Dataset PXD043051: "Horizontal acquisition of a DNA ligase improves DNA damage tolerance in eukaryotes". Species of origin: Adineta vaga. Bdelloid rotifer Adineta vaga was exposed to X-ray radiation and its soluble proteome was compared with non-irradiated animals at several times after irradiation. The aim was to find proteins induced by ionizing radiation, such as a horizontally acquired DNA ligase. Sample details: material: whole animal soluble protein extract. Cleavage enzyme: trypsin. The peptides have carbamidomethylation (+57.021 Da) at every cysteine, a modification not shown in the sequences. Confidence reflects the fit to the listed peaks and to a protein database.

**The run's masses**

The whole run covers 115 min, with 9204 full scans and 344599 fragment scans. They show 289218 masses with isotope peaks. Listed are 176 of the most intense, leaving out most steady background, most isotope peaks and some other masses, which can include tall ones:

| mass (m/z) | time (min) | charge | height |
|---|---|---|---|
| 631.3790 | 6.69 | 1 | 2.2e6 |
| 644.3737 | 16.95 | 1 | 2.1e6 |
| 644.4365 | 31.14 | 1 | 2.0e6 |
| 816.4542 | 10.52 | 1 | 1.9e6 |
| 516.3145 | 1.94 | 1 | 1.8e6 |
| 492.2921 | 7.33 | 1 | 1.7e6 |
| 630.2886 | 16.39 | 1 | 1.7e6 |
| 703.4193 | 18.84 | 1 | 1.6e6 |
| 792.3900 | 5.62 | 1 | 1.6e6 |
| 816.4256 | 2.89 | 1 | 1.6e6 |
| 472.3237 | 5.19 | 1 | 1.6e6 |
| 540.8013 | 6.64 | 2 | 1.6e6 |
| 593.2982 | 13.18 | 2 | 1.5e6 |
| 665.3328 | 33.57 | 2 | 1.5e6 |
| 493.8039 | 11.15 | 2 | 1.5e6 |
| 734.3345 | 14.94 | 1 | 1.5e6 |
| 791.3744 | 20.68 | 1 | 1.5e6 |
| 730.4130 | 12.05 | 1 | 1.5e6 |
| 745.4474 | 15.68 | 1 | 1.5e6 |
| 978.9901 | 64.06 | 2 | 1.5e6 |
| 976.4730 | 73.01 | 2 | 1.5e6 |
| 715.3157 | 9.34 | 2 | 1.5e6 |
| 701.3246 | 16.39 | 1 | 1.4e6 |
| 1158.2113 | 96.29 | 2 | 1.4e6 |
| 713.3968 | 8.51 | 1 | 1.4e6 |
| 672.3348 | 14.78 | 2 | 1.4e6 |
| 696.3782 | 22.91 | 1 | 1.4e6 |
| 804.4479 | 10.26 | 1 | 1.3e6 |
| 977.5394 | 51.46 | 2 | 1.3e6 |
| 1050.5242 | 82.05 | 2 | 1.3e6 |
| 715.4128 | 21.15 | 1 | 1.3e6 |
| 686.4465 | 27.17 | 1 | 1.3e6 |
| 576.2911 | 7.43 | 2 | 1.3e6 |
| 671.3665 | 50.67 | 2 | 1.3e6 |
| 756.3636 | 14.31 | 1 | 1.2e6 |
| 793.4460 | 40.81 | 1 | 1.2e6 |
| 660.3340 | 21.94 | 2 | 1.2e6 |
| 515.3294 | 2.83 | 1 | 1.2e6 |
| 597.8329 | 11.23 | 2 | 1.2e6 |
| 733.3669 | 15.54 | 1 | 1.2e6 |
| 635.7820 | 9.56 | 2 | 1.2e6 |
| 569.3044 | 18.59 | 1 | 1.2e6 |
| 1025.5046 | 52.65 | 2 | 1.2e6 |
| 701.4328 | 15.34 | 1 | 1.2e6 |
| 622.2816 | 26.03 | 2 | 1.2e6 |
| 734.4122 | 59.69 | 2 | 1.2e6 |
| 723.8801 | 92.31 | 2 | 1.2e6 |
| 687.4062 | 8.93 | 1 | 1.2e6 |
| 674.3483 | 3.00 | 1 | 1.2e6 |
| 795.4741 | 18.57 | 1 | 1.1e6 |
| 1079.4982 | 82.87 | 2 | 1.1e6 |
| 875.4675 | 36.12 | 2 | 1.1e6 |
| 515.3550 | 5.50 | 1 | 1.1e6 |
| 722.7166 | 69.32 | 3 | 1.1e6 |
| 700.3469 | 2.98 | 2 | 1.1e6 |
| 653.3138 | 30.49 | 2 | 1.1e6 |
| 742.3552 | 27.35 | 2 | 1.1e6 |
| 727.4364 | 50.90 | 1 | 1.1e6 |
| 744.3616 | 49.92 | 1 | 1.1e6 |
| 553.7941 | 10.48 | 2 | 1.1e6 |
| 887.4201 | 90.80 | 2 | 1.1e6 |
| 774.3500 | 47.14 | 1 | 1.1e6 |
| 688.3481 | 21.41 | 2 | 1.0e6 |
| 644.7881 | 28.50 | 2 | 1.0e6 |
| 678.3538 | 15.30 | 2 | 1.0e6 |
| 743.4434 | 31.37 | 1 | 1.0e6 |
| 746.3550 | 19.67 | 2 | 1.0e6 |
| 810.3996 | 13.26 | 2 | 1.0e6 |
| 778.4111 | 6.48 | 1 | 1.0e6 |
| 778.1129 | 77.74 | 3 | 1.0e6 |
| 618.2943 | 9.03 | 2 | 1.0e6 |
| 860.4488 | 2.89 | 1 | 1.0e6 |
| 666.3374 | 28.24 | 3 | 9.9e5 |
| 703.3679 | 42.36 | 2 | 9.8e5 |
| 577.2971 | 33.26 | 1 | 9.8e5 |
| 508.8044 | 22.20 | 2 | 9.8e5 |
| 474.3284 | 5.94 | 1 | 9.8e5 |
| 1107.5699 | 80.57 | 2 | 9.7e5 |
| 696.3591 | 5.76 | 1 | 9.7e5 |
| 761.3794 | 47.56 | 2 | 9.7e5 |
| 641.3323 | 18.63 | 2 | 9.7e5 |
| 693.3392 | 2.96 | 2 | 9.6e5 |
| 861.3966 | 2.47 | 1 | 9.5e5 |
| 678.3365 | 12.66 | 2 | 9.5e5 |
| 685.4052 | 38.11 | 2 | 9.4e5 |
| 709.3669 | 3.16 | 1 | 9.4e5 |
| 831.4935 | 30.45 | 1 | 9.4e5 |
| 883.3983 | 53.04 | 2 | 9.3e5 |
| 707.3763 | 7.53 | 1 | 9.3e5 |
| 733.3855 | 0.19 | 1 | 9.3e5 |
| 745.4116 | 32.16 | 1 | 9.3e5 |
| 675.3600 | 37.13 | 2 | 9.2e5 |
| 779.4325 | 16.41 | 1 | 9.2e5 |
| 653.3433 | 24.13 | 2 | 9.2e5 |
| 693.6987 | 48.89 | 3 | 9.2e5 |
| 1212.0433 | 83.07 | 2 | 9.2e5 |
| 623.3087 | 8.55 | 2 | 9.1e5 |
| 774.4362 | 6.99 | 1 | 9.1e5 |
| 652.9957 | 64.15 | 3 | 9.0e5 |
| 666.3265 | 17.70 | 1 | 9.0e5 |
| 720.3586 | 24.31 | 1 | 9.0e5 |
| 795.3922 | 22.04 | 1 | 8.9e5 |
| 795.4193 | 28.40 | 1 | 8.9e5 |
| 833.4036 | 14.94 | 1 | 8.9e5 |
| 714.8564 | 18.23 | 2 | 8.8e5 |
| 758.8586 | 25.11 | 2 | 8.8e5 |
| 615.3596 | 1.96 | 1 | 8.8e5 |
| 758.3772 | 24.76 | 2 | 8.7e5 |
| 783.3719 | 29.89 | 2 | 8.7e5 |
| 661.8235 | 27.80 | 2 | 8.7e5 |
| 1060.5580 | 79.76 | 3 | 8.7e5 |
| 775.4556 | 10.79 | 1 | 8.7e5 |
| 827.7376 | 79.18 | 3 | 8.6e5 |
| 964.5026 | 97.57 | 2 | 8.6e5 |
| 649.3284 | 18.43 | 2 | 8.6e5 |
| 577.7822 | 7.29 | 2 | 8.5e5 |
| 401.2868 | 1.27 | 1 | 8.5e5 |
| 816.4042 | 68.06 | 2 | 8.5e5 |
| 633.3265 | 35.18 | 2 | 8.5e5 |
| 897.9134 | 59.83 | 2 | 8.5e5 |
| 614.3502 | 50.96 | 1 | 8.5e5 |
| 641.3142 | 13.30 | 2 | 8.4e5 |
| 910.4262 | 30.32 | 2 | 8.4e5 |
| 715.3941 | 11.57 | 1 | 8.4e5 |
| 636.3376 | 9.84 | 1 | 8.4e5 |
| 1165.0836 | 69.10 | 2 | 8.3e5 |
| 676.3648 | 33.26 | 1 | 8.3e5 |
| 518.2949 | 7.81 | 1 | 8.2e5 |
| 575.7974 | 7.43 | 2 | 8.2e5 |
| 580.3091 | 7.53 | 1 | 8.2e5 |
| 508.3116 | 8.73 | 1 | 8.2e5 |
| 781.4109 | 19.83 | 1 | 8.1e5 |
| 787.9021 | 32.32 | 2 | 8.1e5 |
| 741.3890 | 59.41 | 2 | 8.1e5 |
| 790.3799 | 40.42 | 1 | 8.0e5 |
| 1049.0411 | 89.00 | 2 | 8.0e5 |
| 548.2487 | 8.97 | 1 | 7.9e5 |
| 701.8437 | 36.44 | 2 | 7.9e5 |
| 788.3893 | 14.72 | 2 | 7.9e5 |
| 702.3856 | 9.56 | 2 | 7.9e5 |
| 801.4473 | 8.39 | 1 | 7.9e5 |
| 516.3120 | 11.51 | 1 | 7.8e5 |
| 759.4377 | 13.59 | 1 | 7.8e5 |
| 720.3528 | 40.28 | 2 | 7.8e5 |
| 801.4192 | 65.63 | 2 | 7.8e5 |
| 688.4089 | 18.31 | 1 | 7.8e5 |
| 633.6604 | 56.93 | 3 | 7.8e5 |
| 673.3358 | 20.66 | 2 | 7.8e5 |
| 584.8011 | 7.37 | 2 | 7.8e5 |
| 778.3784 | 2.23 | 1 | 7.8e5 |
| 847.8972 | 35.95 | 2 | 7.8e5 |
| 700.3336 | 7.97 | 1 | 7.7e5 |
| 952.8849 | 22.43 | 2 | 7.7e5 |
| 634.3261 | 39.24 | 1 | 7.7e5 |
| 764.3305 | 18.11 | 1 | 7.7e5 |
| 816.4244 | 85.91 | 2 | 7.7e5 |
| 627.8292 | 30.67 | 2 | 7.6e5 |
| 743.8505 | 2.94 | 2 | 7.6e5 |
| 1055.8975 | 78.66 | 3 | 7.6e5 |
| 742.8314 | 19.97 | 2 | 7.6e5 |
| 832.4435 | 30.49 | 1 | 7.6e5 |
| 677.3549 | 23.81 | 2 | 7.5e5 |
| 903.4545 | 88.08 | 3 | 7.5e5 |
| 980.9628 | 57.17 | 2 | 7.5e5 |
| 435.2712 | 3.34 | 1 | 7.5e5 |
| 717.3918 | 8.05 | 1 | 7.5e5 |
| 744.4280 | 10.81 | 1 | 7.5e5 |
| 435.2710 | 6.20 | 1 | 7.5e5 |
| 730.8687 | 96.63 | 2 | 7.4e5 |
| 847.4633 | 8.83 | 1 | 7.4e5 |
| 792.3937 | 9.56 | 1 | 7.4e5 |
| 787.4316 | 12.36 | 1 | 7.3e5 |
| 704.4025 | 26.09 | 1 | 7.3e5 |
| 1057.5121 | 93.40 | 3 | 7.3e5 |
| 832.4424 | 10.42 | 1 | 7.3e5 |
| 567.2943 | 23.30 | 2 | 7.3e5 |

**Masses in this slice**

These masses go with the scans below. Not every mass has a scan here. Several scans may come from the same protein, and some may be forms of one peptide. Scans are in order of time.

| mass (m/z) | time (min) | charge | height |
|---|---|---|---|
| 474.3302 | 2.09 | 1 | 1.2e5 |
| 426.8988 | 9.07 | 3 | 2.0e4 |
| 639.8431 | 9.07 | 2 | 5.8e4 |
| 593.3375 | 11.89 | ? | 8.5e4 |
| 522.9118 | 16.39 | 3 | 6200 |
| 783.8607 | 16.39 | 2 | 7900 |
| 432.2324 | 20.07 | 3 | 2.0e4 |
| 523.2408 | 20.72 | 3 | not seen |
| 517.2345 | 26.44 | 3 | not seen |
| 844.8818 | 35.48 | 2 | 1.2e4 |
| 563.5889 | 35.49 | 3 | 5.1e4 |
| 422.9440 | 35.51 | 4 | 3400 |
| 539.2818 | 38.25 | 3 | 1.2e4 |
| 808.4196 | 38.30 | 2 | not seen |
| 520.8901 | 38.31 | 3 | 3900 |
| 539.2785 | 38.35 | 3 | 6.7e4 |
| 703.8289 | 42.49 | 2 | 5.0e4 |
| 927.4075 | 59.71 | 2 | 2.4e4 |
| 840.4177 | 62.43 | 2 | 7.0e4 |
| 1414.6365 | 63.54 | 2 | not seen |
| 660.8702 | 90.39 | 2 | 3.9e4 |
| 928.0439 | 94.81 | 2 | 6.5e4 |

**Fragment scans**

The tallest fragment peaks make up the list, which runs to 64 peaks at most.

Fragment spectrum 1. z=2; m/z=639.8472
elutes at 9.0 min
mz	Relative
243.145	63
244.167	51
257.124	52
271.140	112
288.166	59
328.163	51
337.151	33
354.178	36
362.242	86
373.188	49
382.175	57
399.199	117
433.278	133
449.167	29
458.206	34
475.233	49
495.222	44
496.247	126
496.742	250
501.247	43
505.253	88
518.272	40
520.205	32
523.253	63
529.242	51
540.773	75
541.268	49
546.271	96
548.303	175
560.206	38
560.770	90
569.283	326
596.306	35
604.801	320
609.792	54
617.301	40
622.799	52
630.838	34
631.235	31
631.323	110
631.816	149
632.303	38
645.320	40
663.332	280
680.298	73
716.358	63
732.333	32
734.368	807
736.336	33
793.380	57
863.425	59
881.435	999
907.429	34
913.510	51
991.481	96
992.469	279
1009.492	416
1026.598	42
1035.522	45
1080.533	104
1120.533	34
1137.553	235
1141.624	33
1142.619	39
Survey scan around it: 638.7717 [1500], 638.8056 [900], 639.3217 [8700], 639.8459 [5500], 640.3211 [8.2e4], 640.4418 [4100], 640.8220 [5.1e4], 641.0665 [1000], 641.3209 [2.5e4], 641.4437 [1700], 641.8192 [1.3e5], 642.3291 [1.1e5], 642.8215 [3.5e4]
Fragment matches: y_2+ = 244.167 | y_8+ = 913.510 | y_9+ = 1026.598 | y_10+ = 1141.624 | b_4+ = 495.222 | b_6+ = 680.298 | b_7+ = 793.380 | b_8+ = 907.429 | b_9+ = 1035.522 | b_9++ = 518.272 | p-H2O++ = 630.838 | p-NH3++ = 631.323 | y_10+ M+1 = 1142.619
First choice: HDLEGQINKPK, 0.90
From: EF-hand domain-containing protein (EDS130_LOCUS27507, A0A816BU54, Adineta ricciae)

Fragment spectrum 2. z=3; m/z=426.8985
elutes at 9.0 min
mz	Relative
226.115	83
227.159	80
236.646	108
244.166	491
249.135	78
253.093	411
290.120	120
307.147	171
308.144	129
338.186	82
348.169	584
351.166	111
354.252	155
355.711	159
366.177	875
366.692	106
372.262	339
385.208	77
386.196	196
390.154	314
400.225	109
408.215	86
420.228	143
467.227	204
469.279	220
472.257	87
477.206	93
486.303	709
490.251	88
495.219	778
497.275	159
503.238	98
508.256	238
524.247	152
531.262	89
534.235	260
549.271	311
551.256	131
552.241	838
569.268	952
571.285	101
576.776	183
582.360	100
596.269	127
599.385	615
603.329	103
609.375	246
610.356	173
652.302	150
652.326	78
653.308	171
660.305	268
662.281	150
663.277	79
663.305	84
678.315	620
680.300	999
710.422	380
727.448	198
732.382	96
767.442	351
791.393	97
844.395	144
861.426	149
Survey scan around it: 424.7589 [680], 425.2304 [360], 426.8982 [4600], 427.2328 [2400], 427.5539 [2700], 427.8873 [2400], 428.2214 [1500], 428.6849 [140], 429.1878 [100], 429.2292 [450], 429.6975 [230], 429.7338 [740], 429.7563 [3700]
The same neutral mass as scan 1, in a different charge state and at about the same time. Recurring here: scan 1's b_4+, b_6+ and y_2+.
Fragment matches: y_2+ = 244.166 | y_3+ = 372.262 | y_4+ = 486.303 | y_5+ = 599.385 | y_6+ = 727.448 | b_2+ = 253.093 | b_3+ = 366.177 | b_4+ = 495.219 | b_5+ = 552.241 | b_6+ = 680.300 | y_3-H2O+ = 354.252 | y_4-NH3+ = 469.279 | y_5-NH3+ = 582.360 | y_6-NH3+ = 710.422 | y_6-NH3++ = 355.711 | y_7-NH3+ = 767.442 | b_3-H2O+ = 348.169 | b_4-H2O+ = 477.206 | b_5-H2O+ = 534.235 | b_6-NH3+ = 663.277 | a_3+ = 338.186 | a_4+ = 467.227 | a_5+ = 524.247 | a_6+ = 652.302
First choice: HDLEGQINKPK, 0.99
From: EF-hand domain-containing protein (EDS130_LOCUS27507, A0A816BU54, Adineta ricciae)

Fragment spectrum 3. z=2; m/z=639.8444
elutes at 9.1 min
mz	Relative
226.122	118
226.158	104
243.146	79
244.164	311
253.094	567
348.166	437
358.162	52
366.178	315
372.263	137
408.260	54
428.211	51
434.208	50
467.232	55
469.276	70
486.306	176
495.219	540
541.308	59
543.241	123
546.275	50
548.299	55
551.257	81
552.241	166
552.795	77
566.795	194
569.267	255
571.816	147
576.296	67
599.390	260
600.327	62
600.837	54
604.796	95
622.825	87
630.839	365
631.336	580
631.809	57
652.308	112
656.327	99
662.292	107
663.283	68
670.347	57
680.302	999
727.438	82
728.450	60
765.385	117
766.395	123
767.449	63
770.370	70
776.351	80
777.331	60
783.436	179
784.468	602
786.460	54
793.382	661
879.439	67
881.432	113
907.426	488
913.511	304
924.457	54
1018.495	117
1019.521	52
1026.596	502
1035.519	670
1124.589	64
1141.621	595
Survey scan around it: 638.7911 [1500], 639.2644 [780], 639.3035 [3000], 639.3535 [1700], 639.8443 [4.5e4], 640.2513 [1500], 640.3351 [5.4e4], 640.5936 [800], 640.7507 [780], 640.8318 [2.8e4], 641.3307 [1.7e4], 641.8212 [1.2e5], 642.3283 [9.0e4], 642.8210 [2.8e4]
Same neutral mass as scan 2, at another charge and at about the same time. Shared peaks include that scan's b_4+, b_5+, b_6+, y_2+, y_3+, y_4+, y_5+ and y_6+.
Fragment matches: y_2+ = 244.164 | y_3+ = 372.263 | y_4+ = 486.306 | y_5+ = 599.390 | y_6+ = 727.438 | y_7+ = 784.468 | y_8+ = 913.511 | y_9+ = 1026.596 | y_10+ = 1141.621 | b_2+ = 253.094 | b_3+ = 366.178 | b_4+ = 495.219 | b_5+ = 552.241 | b_6+ = 680.302 | b_7+ = 793.382 | b_8+ = 907.426 | b_9+ = 1035.519 | b_10++ = 566.795 | y_4-NH3+ = 469.276 | y_7-NH3+ = 767.449 | y_10-NH3+ = 1124.589 | b_3-H2O+ = 348.166 | b_6-H2O+ = 662.292 | b_6-NH3+ = 663.283 | b_7-NH3+ = 776.351 | b_9-NH3+ = 1018.495 | a_6+ = 652.308 | a_7+ = 765.385 | p-H2O++ = 630.839 | p-NH3++ = 631.336 | internal NK = 243.146 | internal DLE = 358.162 | internal LEGQ = 428.211
First choice: HDLEGQINKPK, 0.99
From: EF-hand domain-containing protein (EDS130_LOCUS27507, A0A816BU54, Adineta ricciae)

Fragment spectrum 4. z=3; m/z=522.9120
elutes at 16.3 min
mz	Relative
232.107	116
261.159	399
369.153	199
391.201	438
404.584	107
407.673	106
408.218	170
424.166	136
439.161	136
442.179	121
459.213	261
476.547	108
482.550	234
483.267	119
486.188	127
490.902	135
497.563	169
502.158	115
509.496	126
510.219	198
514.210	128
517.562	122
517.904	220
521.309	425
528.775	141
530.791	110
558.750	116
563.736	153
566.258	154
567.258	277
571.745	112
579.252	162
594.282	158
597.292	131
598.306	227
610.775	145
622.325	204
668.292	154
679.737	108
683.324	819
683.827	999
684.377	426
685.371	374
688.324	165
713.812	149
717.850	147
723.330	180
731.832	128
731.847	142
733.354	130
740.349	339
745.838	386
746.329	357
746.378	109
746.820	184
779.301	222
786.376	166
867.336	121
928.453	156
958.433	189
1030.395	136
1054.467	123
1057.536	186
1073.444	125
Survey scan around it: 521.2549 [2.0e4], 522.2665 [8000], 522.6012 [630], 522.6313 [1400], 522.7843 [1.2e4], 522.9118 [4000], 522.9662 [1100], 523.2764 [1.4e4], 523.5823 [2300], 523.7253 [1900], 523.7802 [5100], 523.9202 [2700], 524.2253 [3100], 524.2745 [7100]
Fragment matches: y_2+ = 261.159 | y_3+ = 408.218 | y_4+ = 521.309 | y_5+ = 684.377 | y_7+ = 928.453 | y_8++ = 528.775 | y_9++ = 597.292 | y_11++ = 683.324 | y_12++ = 740.349 | b_8++ = 442.179 | y_3-NH3+ = 391.201 | y_12-NH3++ = 731.832 | b_7-NH3++ = 369.153 | b_10-NH3++ = 571.745 | y_11++ M+1 = 683.827
First choice: SNGDHKDEYLFNK, 0.99
From: Glucosamine 6-phosphate N-acetyltransferase (EDS130_LOCUS844, A0A814Y6K4, Adineta ricciae)

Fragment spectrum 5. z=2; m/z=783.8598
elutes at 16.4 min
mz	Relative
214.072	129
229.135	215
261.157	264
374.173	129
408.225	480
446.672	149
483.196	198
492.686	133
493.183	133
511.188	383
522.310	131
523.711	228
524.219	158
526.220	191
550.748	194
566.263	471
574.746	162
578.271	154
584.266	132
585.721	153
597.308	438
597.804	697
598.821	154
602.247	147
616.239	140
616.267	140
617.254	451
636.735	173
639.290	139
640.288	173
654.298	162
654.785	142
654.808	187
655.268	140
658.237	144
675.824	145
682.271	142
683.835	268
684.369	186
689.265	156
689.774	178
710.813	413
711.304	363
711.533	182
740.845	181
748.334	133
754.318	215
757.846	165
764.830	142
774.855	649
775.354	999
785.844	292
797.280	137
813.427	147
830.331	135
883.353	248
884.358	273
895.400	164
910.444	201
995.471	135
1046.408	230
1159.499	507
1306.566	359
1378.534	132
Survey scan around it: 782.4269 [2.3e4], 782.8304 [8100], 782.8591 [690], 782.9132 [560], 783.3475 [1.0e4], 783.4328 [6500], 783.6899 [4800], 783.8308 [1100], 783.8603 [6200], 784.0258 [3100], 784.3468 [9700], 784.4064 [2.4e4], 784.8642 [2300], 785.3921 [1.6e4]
The same neutral mass as scan 4, at another charge and at about the same time. Recurring here: that scan's y_2+, y_3+ and y_5+.
Fragment matches: y_2+ = 261.157 | y_3+ = 408.225 | y_5+ = 684.369 | y_6+ = 813.427 | y_9++ = 597.308 | y_10++ = 654.808 | b_5+ = 511.188 | b_6+ = 639.290 | b_7+ = 754.318 | b_8+ = 883.353 | b_9+ = 1046.408 | b_9++ = 523.711 | b_10+ = 1159.499 | b_11+ = 1306.566 | b_12++ = 710.813 | y_7-H2O+ = 910.444 | b_5-H2O+ = 493.183 | a_5+ = 483.196 | p-H2O++ = 774.855 | p-NH3++ = 775.354 | b_8+ M+1 = 884.358
First choice: SNGDHKDEYLFNK, 0.99
From: Glucosamine 6-phosphate N-acetyltransferase (EDS130_LOCUS844, A0A814Y6K4, Adineta ricciae)

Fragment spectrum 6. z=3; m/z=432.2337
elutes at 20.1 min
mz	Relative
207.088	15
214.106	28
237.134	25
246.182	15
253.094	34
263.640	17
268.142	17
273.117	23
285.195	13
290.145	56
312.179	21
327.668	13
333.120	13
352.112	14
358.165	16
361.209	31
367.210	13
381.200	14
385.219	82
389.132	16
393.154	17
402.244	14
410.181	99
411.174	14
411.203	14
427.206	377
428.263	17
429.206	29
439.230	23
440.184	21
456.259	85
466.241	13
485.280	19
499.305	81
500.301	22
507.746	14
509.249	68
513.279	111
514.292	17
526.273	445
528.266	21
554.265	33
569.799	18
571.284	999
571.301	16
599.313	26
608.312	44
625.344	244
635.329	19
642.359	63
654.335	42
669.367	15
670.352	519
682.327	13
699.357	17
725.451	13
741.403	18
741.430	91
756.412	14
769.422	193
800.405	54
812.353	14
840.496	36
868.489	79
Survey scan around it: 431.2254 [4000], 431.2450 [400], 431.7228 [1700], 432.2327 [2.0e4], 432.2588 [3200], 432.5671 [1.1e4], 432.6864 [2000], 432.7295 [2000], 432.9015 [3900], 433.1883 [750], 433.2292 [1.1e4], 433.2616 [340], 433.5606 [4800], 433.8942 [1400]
Fragment matches: y_2+ = 290.145 | y_3+ = 427.206 | y_3++ = 214.106 | y_4+ = 526.273 | y_4++ = 263.640 | y_5+ = 625.344 | b_4+ = 456.259 | b_5+ = 571.284 | b_6+ = 670.352 | b_7+ = 769.422 | b_8+ = 868.489 | y_2-NH3+ = 273.117 | y_3-NH3+ = 410.181 | y_4-NH3+ = 509.249 | y_5-NH3+ = 608.312 | b_4-NH3+ = 439.230 | a_4+ = 428.263 | a_6+ = 642.359 | a_7+ = 741.430 | a_8+ = 840.496 | internal VH = 237.134 | internal HD = 253.094
First choice: GRVE(+14.02)DVVVHDR, 0.50 / GR(+14.02)VEDVVVHDR, 0.35
Localization is not certain.
From: Glucosamine 6-phosphate N-acetyltransferase (EDS130_LOCUS844, A0A814Y6K4, Adineta ricciae)

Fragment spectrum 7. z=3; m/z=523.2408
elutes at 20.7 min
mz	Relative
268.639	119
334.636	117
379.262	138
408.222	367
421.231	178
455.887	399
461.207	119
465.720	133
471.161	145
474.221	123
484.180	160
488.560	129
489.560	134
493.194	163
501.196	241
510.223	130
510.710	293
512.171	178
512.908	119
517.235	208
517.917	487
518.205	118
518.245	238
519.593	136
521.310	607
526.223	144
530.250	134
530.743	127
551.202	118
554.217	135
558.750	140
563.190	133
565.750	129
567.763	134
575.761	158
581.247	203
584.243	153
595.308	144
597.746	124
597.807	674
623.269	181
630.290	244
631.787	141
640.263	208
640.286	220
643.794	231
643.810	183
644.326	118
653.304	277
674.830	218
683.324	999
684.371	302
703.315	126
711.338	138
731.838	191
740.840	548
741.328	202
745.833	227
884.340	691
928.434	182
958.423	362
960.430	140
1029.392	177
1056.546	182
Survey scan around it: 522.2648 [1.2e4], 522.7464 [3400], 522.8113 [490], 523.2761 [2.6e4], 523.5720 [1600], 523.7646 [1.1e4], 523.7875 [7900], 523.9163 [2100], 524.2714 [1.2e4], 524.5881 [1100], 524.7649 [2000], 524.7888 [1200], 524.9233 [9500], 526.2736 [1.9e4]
Relative to scan 4, the neutral mass is about 0.99 Da heavier. Shared peaks include that scan's y_3+, y_4+, y_5+, y_7+ and y_11++. Moved by the same mass, divided by the ion's charge: that scan's y_12++ to 740.840.
Fragment matches: y_3+ = 408.222 | y_4+ = 521.310 | y_5+ = 684.371 | y_7+ = 928.434 | y_8+ = 1056.546 | y_11++ = 683.324 | y_11+++ = 455.887 | y_12++ = 740.840 | b_5+ = 512.171 | b_6+ = 640.263 | b_8+ = 884.340 | y_12-H2O++ = 731.838 | b_9-H2O+ = 1029.392 | a_5+ = 484.180 | p-H2O+++ = 517.235
First choice: SN(+0.98)GDHKDEYLFNK, 0.99
From: Glucosamine 6-phosphate N-acetyltransferase (EDS130_LOCUS844, A0A814Y6K4, Adineta ricciae)

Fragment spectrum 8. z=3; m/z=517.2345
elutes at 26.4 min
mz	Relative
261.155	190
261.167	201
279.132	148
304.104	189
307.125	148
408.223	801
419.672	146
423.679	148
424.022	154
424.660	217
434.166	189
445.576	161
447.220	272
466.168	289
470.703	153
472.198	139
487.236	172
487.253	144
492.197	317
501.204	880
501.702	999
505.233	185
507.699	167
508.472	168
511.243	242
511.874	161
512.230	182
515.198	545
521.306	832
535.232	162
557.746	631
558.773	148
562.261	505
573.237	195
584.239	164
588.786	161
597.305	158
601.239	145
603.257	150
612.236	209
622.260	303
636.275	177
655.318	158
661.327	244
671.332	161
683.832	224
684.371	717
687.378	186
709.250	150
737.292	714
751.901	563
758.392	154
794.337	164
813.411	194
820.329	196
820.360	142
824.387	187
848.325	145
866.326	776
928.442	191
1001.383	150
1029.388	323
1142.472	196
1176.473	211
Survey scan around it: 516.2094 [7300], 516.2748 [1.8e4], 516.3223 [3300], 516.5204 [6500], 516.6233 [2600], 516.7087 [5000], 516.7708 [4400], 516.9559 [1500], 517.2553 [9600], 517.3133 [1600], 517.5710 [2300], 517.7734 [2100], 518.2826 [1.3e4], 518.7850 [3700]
Compared with scan 5, the neutral mass is about 17.02 Da lighter. Shared peaks include scan 5's y_2+, y_3+, y_5+, y_6+ and y_9++. Shifted by that mass, divided by the ion's charge: that scan's b_6+ to 622.260, b_8+ to 866.326, b_9+ to 1029.388, b_9++ to 515.198, b_10+ to 1142.472.
Fragment matches: y_2+ = 261.155 | y_3+ = 408.223 | y_4+ = 521.306 | y_5+ = 684.371 | y_6+ = 813.411 | y_7+ = 928.442 | y_9++ = 597.305 | b_6+ = 622.260 | b_8+ = 866.326 | b_9+ = 1029.388 | b_9++ = 515.198 | b_10+ = 1142.472 | y_9-NH3++ = 588.786 | b_8-H2O++ = 424.660 | b_11-H2O++ = 636.275
First choice: SN(-17.03)GDHKDEYLFNK, 0.50
From: Glucosamine 6-phosphate N-acetyltransferase (EDS130_LOCUS844, A0A814Y6K4, Adineta ricciae), if the peptide is right

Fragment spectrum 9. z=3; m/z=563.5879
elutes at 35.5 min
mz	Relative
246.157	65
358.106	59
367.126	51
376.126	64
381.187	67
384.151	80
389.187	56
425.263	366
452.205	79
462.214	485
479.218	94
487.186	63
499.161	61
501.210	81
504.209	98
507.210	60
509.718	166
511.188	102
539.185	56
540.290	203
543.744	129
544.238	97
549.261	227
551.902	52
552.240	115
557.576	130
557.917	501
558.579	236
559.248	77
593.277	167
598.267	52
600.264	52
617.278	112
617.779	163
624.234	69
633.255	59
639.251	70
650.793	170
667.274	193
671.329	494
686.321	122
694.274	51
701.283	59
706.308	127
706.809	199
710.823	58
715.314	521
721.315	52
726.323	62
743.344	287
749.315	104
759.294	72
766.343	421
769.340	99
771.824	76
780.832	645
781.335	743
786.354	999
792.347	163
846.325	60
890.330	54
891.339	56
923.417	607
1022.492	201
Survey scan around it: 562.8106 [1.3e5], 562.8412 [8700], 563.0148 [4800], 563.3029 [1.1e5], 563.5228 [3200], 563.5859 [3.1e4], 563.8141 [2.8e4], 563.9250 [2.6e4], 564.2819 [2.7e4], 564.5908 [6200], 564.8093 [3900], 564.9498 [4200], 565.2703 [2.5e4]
Fragment matches: y_3+ = 425.263 | y_4+ = 540.290 | y_5+ = 671.329 | y_6+ = 786.354 | y_7+ = 923.417 | y_7++ = 462.214 | y_8+ = 1022.492 | y_9++ = 593.277 | y_10++ = 650.793 | y_11++ = 715.314 | y_12++ = 780.832 | b_3+ = 389.187 | b_4+ = 504.209 | b_5+ = 667.274 | b_6+ = 766.343 | b_7++ = 452.205 | b_8++ = 509.718 | b_11++ = 701.283 | y_6-NH3+ = 769.340 | y_11-H2O++ = 706.308 | y_11-NH3++ = 706.809 | y_12-H2O++ = 771.824 | b_4-NH3+ = 487.186 | b_6-NH3+ = 749.315 | b_8-NH3++ = 501.210 | b_10-NH3++ = 624.234 | p-NH3+++ = 557.917 | internal HDMD = 499.161 | internal EDYV = 507.210 | internal MEDY = 539.185 | y_12++ M+1 = 781.335
First choice: KMEDYVHDMDHIR, 0.99
From: EF-hand domain-containing protein (EDS130_LOCUS27507, A0A816BU54, Adineta ricciae)

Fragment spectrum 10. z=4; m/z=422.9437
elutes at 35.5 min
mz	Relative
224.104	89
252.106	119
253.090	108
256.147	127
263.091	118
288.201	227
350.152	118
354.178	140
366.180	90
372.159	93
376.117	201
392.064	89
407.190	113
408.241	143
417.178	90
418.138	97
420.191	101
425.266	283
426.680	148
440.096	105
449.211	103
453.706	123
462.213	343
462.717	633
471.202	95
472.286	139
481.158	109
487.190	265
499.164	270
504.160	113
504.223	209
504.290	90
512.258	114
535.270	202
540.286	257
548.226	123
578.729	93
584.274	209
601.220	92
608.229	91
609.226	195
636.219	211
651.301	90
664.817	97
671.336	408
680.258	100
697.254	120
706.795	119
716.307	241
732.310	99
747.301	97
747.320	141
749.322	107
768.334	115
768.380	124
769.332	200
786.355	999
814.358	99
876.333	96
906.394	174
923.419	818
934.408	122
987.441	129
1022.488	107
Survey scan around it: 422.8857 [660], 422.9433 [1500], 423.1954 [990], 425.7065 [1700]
Same neutral mass as scan 9, at another charge and at about the same time. The peaks in common include that scan's y_3+, y_4+, y_5+, y_6+, y_7+, y_7++ and y_8+.
Fragment matches: y_2+ = 288.201 | y_3+ = 425.266 | y_4+ = 540.286 | y_5+ = 671.336 | y_6+ = 786.355 | y_7+ = 923.419 | y_7++ = 462.213 | y_8+ = 1022.488 | y_3-NH3+ = 408.241 | y_6-H2O+ = 768.334 | y_6-NH3+ = 769.332 | y_7-NH3+ = 906.394 | y_7-NH3++ = 453.706 | y_9-H2O++ = 584.274 | y_11-NH3++ = 706.795 | b_3-NH3+ = 372.159 | b_4-NH3+ = 487.190 | b_6-NH3+ = 749.322 | internal DHI = 366.180 | internal MED = 376.117 | internal HDMD = 499.164
First choice: KMEDYVHDMDHIR, 0.99
From: EF-hand domain-containing protein (EDS130_LOCUS27507, A0A816BU54, Adineta ricciae)

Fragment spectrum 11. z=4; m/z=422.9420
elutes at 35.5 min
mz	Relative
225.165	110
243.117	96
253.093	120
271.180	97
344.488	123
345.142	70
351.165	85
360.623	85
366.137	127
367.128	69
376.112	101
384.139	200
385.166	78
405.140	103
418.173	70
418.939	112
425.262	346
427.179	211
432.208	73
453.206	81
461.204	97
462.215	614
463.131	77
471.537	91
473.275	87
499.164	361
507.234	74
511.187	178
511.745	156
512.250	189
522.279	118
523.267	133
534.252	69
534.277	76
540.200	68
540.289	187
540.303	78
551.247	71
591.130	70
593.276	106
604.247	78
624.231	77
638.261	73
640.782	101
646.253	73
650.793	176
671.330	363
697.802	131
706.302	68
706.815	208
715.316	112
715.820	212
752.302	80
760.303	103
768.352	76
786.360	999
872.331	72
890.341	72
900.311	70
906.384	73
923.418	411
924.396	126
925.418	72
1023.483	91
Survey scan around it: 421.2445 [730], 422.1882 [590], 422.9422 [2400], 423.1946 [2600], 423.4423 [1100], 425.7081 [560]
Same neutral mass as scan 9, in a different charge state and at about the same time. Shared peaks include scan 9's y_4+, y_5+, y_6+, y_7+, y_7++, y_9++, y_10++ and y_11++.
Fragment matches: y_3+ = 425.262 | y_4+ = 540.289 | y_5+ = 671.330 | y_6+ = 786.360 | y_7+ = 923.418 | y_7++ = 462.215 | y_8++ = 511.745 | y_9++ = 593.276 | y_10++ = 650.793 | y_11++ = 715.316 | y_2-NH3+ = 271.180 | y_4-H2O+ = 522.279 | y_4-NH3+ = 523.267 | y_6-H2O+ = 768.352 | y_6-NH3++ = 385.166 | y_7-NH3+ = 906.384 | y_7-H2O++ = 453.206 | y_11-H2O++ = 706.302 | b_2-NH3+ = 243.117 | internal HD = 253.093 | internal HDMD = 499.164 | y_8++ M+1 = 512.250
First choice: KMEDYVHDMDHIR, 0.99
From: EF-hand domain-containing protein (EDS130_LOCUS27507, A0A816BU54, Adineta ricciae)

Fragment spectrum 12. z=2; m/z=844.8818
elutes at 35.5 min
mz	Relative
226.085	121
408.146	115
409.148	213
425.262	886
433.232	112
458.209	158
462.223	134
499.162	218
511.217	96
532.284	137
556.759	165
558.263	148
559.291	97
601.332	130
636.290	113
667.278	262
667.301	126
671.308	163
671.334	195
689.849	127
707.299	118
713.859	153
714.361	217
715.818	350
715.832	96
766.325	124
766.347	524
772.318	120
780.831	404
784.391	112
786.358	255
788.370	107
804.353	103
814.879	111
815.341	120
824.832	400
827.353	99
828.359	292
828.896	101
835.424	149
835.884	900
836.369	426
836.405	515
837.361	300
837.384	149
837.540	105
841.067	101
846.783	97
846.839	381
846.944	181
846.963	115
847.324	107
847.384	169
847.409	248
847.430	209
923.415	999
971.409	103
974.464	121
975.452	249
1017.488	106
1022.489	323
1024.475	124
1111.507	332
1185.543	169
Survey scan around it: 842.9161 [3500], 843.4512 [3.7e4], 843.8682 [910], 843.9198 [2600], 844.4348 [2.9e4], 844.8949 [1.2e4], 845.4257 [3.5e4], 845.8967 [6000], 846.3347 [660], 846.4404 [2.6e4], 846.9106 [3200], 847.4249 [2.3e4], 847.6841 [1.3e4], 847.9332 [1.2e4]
Same neutral mass as scan 10, in a different charge state and at about the same time. Shared peaks include scan 10's y_3+, y_5+, y_6+, y_7+ and y_8+.
Fragment matches: y_3+ = 425.262 | y_5+ = 671.334 | y_6+ = 786.358 | y_7+ = 923.415 | y_8+ = 1022.489 | y_9+ = 1185.543 | y_12++ = 780.831 | b_5+ = 667.278 | b_6+ = 766.347 | y_12-NH3++ = 772.318 | p-H2O++ = 835.884 | p-NH3++ = 836.369 | internal HDMD = 499.162
First choice: KMEDYVHDMDHIR, 0.99
From: EF-hand domain-containing protein (EDS130_LOCUS27507, A0A816BU54, Adineta ricciae)

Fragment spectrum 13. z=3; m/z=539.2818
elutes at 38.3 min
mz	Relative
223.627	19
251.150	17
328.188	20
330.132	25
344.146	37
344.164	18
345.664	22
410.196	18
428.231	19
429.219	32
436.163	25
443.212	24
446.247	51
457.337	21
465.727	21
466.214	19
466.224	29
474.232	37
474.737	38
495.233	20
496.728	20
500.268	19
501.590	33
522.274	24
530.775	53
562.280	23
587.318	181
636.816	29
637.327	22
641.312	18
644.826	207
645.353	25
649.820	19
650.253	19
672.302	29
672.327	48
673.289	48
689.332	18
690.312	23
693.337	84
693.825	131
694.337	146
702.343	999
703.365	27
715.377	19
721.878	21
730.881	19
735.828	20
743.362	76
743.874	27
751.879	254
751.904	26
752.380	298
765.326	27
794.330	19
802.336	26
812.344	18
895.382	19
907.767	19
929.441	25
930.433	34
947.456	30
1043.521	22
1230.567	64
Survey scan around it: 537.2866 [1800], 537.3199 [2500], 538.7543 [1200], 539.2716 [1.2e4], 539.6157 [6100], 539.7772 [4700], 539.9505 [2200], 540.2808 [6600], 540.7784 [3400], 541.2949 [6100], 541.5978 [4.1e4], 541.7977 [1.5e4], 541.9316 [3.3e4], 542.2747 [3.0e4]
Fragment matches: y_3+ = 446.247 | y_3++ = 223.627 | y_5+ = 690.312 | y_5++ = 345.664 | y_7+ = 947.456 | y_7++ = 474.232 | y_8++ = 530.775 | y_9++ = 587.318 | y_10++ = 644.826 | y_11++ = 702.343 | y_12++ = 751.879 | y_12+++ = 501.590 | b_3+ = 328.188 | b_4+ = 443.212 | y_3-H2O+ = 428.231 | y_3-NH3+ = 429.219 | y_5-H2O+ = 672.302 | y_5-NH3+ = 673.289 | y_6-NH3+ = 802.336 | y_7-H2O+ = 929.441 | y_7-NH3+ = 930.433 | y_8-NH3+ = 1043.521 | y_11-H2O++ = 693.337 | y_11-NH3++ = 693.825 | y_12-NH3++ = 743.362 | internal VDD = 330.132 | internal DDI = 344.146 | y_7++ M+1 = 474.737 | y_12++ M+1 = 752.380
First choice: LVDDILKEEDRDR, 0.99
From: EF-hand domain-containing protein (EDS130_LOCUS27507, A0A816BU54, Adineta ricciae)

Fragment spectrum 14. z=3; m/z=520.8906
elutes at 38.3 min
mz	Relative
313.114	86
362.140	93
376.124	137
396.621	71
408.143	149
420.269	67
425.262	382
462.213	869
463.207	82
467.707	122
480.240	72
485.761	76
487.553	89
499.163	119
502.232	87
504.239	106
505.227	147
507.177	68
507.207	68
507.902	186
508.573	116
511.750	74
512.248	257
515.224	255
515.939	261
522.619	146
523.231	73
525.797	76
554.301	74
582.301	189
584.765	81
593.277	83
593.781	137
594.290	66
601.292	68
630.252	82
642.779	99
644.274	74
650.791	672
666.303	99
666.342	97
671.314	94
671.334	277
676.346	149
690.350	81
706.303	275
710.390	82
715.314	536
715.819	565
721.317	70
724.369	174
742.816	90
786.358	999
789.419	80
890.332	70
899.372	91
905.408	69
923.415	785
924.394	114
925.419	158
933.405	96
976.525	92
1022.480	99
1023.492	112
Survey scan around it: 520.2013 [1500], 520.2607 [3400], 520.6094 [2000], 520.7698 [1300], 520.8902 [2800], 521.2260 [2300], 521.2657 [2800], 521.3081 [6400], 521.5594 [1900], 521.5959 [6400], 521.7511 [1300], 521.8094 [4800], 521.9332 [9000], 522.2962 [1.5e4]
Against scan 11, the neutral mass is about 128.09 Da lighter. Recurring here: that scan's y_5+, y_6+, y_7+, y_7++, y_8++, y_9++, y_10++ and y_11++.
Fragment matches: y_3+ = 425.262 | y_5+ = 671.334 | y_6+ = 786.358 | y_7+ = 923.415 | y_7++ = 462.213 | y_8+ = 1022.480 | y_8++ = 511.750 | y_9++ = 593.277 | y_10++ = 650.791 | y_11++ = 715.314 | b_3+ = 376.124 | b_7+ = 890.332 | y_7-H2O+ = 905.408 | y_9-NH3++ = 584.765 | y_11-H2O++ = 706.303 | internal EDY = 408.143 | internal HDMD = 499.163 | internal EDYV = 507.207 | internal DYVH = 515.224 | y_11++ M+1 = 715.819 | y_8+ M+1 = 1023.492
First choice: MEDYVHDMDHIR, 0.99
From: EF-hand domain-containing protein (EDS130_LOCUS27507, A0A816BU54, Adineta ricciae)

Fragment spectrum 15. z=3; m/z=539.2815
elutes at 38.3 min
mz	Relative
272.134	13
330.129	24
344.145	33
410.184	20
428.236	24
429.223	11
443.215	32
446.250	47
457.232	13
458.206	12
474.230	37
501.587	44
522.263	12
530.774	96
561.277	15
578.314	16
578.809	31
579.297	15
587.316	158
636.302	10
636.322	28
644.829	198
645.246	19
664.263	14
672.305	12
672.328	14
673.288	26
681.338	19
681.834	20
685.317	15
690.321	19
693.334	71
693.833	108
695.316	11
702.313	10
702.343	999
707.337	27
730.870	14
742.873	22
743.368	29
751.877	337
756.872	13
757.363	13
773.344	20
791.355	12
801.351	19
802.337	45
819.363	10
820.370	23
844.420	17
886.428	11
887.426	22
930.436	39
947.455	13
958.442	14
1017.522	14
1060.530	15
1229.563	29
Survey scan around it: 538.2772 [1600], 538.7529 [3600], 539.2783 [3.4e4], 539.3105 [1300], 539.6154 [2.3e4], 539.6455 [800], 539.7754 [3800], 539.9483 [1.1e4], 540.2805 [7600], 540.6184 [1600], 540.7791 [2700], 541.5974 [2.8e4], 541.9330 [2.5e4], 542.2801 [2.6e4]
The same precursor as scan 13 and at about the same time. Shared peaks include scan 13's y_7+, y_7++, y_8++, y_9++, y_10++, y_11++, y_12++ and y_12+++.
Fragment matches: y_3+ = 446.250 | y_4+ = 561.277 | y_5+ = 690.321 | y_6+ = 819.363 | y_6++ = 410.184 | y_7+ = 947.455 | y_7++ = 474.230 | y_8++ = 530.774 | y_9++ = 587.316 | y_10++ = 644.829 | y_11++ = 702.343 | y_12++ = 751.877 | y_12+++ = 501.587 | b_4+ = 443.215 | y_2-H2O+ = 272.134 | y_3-H2O+ = 428.236 | y_3-NH3+ = 429.223 | y_5-H2O+ = 672.305 | y_5-NH3+ = 673.288 | y_6-H2O+ = 801.351 | y_6-NH3+ = 802.337 | y_7-NH3+ = 930.436 | y_8-NH3++ = 522.263 | y_9-H2O++ = 578.314 | y_10-NH3++ = 636.322 | y_11-H2O++ = 693.334 | y_11-NH3++ = 693.833 | y_12-H2O++ = 742.873 | y_12-NH3++ = 743.368 | internal VDD = 330.129 | internal DDI = 344.145 | internal DDIL = 457.232
First choice: LVDDILKEEDRDR, 0.99
From: EF-hand domain-containing protein (EDS130_LOCUS27507, A0A816BU54, Adineta ricciae)

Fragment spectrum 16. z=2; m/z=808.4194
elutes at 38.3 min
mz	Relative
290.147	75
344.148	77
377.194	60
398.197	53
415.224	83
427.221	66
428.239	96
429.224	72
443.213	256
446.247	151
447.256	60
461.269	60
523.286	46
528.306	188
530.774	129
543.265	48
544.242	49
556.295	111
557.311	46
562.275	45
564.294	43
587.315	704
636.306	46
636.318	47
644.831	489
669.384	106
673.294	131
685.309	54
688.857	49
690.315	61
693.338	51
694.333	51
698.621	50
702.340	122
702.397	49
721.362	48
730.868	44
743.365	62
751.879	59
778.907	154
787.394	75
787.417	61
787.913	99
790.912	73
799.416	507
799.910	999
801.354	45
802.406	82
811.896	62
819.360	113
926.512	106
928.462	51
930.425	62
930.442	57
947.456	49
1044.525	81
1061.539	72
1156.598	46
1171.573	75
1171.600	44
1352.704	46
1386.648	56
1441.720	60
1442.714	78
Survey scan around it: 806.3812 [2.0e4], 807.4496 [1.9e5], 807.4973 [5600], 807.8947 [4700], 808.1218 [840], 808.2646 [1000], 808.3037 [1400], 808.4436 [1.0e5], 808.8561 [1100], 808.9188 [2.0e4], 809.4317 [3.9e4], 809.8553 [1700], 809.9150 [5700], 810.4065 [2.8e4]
The same neutral mass as scan 13, in a different charge state and at about the same time. Recurring here: that scan's y_3+, y_5+, y_7+, y_8++, y_9++, y_10++, y_11++ and y_12++.
Fragment matches: y_2+ = 290.147 | y_3+ = 446.247 | y_5+ = 690.315 | y_6+ = 819.360 | y_7+ = 947.456 | y_8++ = 530.774 | y_9++ = 587.315 | y_10++ = 644.831 | y_11++ = 702.340 | y_12++ = 751.879 | b_4+ = 443.213 | b_5+ = 556.295 | b_6+ = 669.384 | b_8+ = 926.512 | b_12+ = 1441.720 | b_12++ = 721.362 | y_3-H2O+ = 428.239 | y_3-NH3+ = 429.224 | y_4-H2O+ = 543.265 | y_4-NH3+ = 544.242 | y_5-NH3+ = 673.294 | y_6-H2O+ = 801.354 | y_7-NH3+ = 930.425 | y_9-NH3+ = 1156.598 | y_10-NH3++ = 636.318 | y_11-NH3+ = 1386.648 | y_11-H2O++ = 693.338 | y_12-NH3++ = 743.365 | a_5+ = 528.306 | p-H2O++ = 799.416 | p-NH3++ = 799.910 | internal DDI = 344.148 | b_12+ M+1 = 1442.714
First choice: LVDDILKEEDRDR, 0.99
From: EF-hand domain-containing protein (EDS130_LOCUS27507, A0A816BU54, Adineta ricciae)

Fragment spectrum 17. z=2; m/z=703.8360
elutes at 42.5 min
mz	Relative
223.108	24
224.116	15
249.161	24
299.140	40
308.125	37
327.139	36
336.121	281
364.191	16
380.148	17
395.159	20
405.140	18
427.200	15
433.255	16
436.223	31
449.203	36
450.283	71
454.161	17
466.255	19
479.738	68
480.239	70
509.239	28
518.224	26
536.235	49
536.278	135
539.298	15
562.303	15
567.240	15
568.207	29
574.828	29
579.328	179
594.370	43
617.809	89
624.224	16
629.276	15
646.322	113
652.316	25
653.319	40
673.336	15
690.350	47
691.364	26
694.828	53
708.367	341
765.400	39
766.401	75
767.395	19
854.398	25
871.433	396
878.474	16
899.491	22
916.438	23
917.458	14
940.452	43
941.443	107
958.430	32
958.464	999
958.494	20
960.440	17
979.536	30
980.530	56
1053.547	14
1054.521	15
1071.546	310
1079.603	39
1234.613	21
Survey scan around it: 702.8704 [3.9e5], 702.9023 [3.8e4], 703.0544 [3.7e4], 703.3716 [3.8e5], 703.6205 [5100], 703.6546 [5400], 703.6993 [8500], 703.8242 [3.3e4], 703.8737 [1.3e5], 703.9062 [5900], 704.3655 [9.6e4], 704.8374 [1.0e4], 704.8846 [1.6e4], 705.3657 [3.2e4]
Fragment matches: y_3+ = 450.283 | y_4+ = 579.328 | y_5+ = 708.367 | y_6+ = 871.433 | y_6++ = 436.223 | y_7+ = 958.464 | y_7++ = 479.738 | y_8+ = 1071.546 | y_8++ = 536.278 | y_9+ = 1234.613 | y_9++ = 617.809 | y_10++ = 646.322 | b_3+ = 336.121 | b_4+ = 449.203 | b_5+ = 536.235 | y_3-NH3+ = 433.255 | y_4-NH3+ = 562.303 | y_5-H2O+ = 690.350 | y_6-NH3+ = 854.398 | y_7-H2O+ = 940.452 | y_7-NH3+ = 941.443 | y_8-H2O+ = 1053.547 | y_8-NH3+ = 1054.521 | b_5-H2O+ = 518.224 | a_3+ = 308.125 | p-H2O++ = 694.828 | internal SYE = 380.148 | y_7++ M+1 = 480.239
First choice: DGYISYEEFKR, 0.99
From: EF-hand domain-containing protein (EDS130_LOCUS27507, A0A816BU54, Adineta ricciae)
Looks chimeric with: YYVTIIDAPGHR, 2+, precursor 702.87. Ions: y_4+ = 466.255 | y_6+ = 652.316 | y_7+ = 765.400 | y_9+ = 979.536

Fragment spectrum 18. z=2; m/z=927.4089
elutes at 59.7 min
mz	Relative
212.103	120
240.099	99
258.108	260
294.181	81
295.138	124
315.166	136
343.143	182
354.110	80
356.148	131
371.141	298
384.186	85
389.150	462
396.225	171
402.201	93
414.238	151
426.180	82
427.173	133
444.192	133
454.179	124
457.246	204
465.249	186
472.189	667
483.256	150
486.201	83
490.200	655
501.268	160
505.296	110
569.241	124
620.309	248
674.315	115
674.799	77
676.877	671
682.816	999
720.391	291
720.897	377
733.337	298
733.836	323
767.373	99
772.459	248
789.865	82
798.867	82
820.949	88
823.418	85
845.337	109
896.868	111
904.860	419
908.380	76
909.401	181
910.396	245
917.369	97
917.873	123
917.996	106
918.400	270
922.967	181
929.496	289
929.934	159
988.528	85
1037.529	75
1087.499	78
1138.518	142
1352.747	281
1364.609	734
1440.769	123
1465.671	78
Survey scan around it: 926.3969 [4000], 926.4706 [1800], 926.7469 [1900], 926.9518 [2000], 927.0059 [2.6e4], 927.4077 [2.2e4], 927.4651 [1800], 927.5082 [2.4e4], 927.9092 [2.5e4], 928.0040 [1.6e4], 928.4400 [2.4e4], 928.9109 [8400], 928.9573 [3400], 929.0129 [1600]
Fragment matches: y_2+ = 294.181 | y_3+ = 457.246 | y_4+ = 620.309 | y_5+ = 767.373 | y_8+ = 1138.518 | y_10+ = 1364.609 | y_10++ = 682.816 | y_11+ = 1465.671 | y_11++ = 733.337 | y_12++ = 798.867 | b_2+ = 258.108 | b_3+ = 389.150 | b_4+ = 490.200 | b_7+ = 845.337 | y_12-H2O++ = 789.865 | b_2-H2O+ = 240.099 | b_3-H2O+ = 371.141 | b_4-H2O+ = 472.189 | b_5-H2O+ = 569.241 | p-H2O++ = 918.400 | internal PEE = 356.148 | y_11++ M+1 = 733.836
First choice: EQMTPEEQNFYYFK, 0.99
From: a variant or close relative of EF-hand domain-containing protein (EDS130_LOCUS27507, A0A816BU54, Adineta ricciae)

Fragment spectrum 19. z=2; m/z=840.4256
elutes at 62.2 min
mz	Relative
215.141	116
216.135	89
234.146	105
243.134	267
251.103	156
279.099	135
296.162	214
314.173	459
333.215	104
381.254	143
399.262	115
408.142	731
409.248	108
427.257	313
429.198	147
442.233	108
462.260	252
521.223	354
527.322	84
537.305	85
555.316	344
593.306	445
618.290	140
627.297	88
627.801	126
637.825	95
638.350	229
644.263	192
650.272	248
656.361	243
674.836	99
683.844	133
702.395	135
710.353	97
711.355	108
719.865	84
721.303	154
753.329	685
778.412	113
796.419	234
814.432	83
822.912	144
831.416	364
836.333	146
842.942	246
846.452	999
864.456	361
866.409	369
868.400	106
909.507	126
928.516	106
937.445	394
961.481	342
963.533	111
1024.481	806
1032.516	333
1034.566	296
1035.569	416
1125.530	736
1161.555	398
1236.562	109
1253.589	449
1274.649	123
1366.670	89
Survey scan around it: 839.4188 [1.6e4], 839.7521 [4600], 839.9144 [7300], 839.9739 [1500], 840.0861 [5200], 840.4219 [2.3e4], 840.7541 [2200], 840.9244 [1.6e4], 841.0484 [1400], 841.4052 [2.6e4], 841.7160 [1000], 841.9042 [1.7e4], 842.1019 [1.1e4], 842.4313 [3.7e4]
Fragment matches: y_2+ = 234.146 | y_3+ = 333.215 | y_4+ = 462.260 | y_5+ = 593.306 | y_6+ = 753.329 | y_7+ = 866.409 | y_8+ = 937.445 | y_9+ = 1024.481 | y_10+ = 1125.530 | y_11+ = 1253.589 | y_11++ = 627.297 | y_12+ = 1366.670 | y_12++ = 683.844 | b_2+ = 243.134 | b_3+ = 314.173 | b_4+ = 427.257 | b_5+ = 555.316 | b_6+ = 656.361 | b_8+ = 814.432 | y_2-H2O+ = 216.135 | y_11-NH3+ = 1236.562 | y_11-H2O++ = 618.290 | y_12-H2O++ = 674.836 | y_13-H2O++ = 710.353 | b_3-H2O+ = 296.162 | b_4-H2O+ = 409.248 | b_5-H2O+ = 537.305 | b_6-H2O+ = 638.350 | b_8-H2O+ = 796.419 | b_9-H2O+ = 909.507 | a_2+ = 215.141 | a_4+ = 399.262 | a_5+ = 527.322 | p-H2O++ = 831.416 | y_11++ M+1 = 627.801
First choice: ELALQTSAICMEVSK, 0.75

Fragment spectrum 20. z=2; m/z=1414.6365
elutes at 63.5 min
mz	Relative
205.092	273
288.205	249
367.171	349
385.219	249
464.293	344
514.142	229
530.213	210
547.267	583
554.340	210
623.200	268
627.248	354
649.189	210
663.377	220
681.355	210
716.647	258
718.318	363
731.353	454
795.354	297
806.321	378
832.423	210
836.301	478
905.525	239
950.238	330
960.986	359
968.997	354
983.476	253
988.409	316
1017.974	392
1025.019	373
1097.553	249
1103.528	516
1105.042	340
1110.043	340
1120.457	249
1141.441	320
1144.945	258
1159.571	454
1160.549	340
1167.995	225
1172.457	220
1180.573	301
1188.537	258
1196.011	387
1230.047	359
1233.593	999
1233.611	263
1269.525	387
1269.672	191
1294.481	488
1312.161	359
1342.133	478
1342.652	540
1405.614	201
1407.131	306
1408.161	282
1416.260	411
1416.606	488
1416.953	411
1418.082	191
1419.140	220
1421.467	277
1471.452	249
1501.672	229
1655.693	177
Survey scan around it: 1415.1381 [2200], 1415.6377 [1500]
Fragment matches: nothing assigned
First choice: unidentified

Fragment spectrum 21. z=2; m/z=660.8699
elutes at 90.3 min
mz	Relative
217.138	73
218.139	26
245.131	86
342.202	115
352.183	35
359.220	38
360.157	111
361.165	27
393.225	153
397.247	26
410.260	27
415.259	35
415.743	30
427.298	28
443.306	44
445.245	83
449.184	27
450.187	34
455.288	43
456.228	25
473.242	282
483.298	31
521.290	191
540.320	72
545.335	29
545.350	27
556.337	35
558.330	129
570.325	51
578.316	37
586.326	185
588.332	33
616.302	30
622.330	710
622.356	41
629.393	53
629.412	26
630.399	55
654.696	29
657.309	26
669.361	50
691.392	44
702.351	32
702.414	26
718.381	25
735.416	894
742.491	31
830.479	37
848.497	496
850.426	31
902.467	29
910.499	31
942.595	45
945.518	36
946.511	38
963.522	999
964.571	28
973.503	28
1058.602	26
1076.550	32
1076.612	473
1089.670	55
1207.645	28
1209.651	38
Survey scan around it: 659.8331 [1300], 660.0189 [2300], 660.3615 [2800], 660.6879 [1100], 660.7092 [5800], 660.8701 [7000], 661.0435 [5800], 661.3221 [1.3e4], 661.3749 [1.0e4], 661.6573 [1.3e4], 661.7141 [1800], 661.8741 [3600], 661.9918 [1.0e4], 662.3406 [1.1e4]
Fragment matches: nothing assigned
First choice: none found

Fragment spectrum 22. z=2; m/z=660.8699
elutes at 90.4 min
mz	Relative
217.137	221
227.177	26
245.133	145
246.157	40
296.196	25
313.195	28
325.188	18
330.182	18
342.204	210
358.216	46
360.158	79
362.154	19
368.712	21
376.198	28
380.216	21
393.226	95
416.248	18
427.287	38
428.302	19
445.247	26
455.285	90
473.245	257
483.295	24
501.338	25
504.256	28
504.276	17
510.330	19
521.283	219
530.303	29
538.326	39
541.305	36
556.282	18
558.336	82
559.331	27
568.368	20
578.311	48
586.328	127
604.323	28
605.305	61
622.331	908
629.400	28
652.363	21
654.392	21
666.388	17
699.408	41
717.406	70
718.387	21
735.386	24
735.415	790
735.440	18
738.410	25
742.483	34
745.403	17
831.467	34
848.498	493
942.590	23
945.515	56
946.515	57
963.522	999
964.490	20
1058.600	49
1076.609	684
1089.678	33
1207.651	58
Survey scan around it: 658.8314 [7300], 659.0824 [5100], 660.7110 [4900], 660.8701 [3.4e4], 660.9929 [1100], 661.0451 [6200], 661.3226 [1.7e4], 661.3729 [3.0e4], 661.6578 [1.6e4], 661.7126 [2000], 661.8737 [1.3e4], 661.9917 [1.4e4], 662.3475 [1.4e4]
Fragment matches: nothing assigned
First choice: none found

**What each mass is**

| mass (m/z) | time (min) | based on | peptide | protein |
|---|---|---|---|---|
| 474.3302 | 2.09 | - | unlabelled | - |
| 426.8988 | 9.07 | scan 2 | HDLEGQINKPK | EF-hand domain-containing protein (A0A816BU54) |
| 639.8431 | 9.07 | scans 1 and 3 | HDLEGQINKPK | EF-hand domain-containing protein (A0A816BU54) |
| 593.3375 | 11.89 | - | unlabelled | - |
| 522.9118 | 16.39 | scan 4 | SNGDHKDEYLFNK | Glucosamine 6-phosphate N-acetyltransferase (A0A814Y6K4) |
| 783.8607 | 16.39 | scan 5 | SNGDHKDEYLFNK | Glucosamine 6-phosphate N-acetyltransferase (A0A814Y6K4) |
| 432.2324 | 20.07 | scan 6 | GRVE(+14.02)DVVVHDR (site uncertain) | Glucosamine 6-phosphate N-acetyltransferase (A0A814Y6K4) |
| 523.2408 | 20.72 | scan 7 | SN(+0.98)GDHKDEYLFNK | Glucosamine 6-phosphate N-acetyltransferase (A0A814Y6K4) |
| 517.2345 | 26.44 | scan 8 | SN(-17.03)GDHKDEYLFNK (uncertain) | Glucosamine 6-phosphate N-acetyltransferase (A0A814Y6K4), if the peptide is right |
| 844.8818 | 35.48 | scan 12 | KMEDYVHDMDHIR | EF-hand domain-containing protein (A0A816BU54) |
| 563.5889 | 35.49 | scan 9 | KMEDYVHDMDHIR | EF-hand domain-containing protein (A0A816BU54) |
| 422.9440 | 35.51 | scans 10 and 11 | KMEDYVHDMDHIR | EF-hand domain-containing protein (A0A816BU54) |
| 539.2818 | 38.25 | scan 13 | LVDDILKEEDRDR | EF-hand domain-containing protein (A0A816BU54) |
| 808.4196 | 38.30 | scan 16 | LVDDILKEEDRDR | EF-hand domain-containing protein (A0A816BU54) |
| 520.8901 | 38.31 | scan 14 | MEDYVHDMDHIR | EF-hand domain-containing protein (A0A816BU54) |
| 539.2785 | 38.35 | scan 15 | LVDDILKEEDRDR | EF-hand domain-containing protein (A0A816BU54) |
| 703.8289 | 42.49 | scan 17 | DGYISYEEFKR | EF-hand domain-containing protein (A0A816BU54) |
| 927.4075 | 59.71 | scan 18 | EQMTPEEQNFYYFK | a variant or close relative of EF-hand domain-containing protein (A0A816BU54) |
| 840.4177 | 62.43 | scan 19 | ELALQTSAICMEVSK (uncertain) | - |
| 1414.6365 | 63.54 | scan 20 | unlabelled | - |
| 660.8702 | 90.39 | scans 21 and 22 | unlabelled | - |
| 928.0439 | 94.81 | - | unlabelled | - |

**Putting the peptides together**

- Scans 1, 2, 3, 9, 10, 11, 12, 13, 14, 15, 16, 17 and 18: 6 peptides of EF-hand domain-containing protein (EDS130_LOCUS27507, A0A816BU54, Adineta ricciae) or of its close relatives.
- Scans 4, 5, 6 and 7: 2 peptides of Glucosamine 6-phosphate N-acetyltransferase (EDS130_LOCUS844, A0A814Y6K4, Adineta ricciae). These scans cover residues 11-23 and 129-139 of its 208 residues. Scan 8 may belong here too.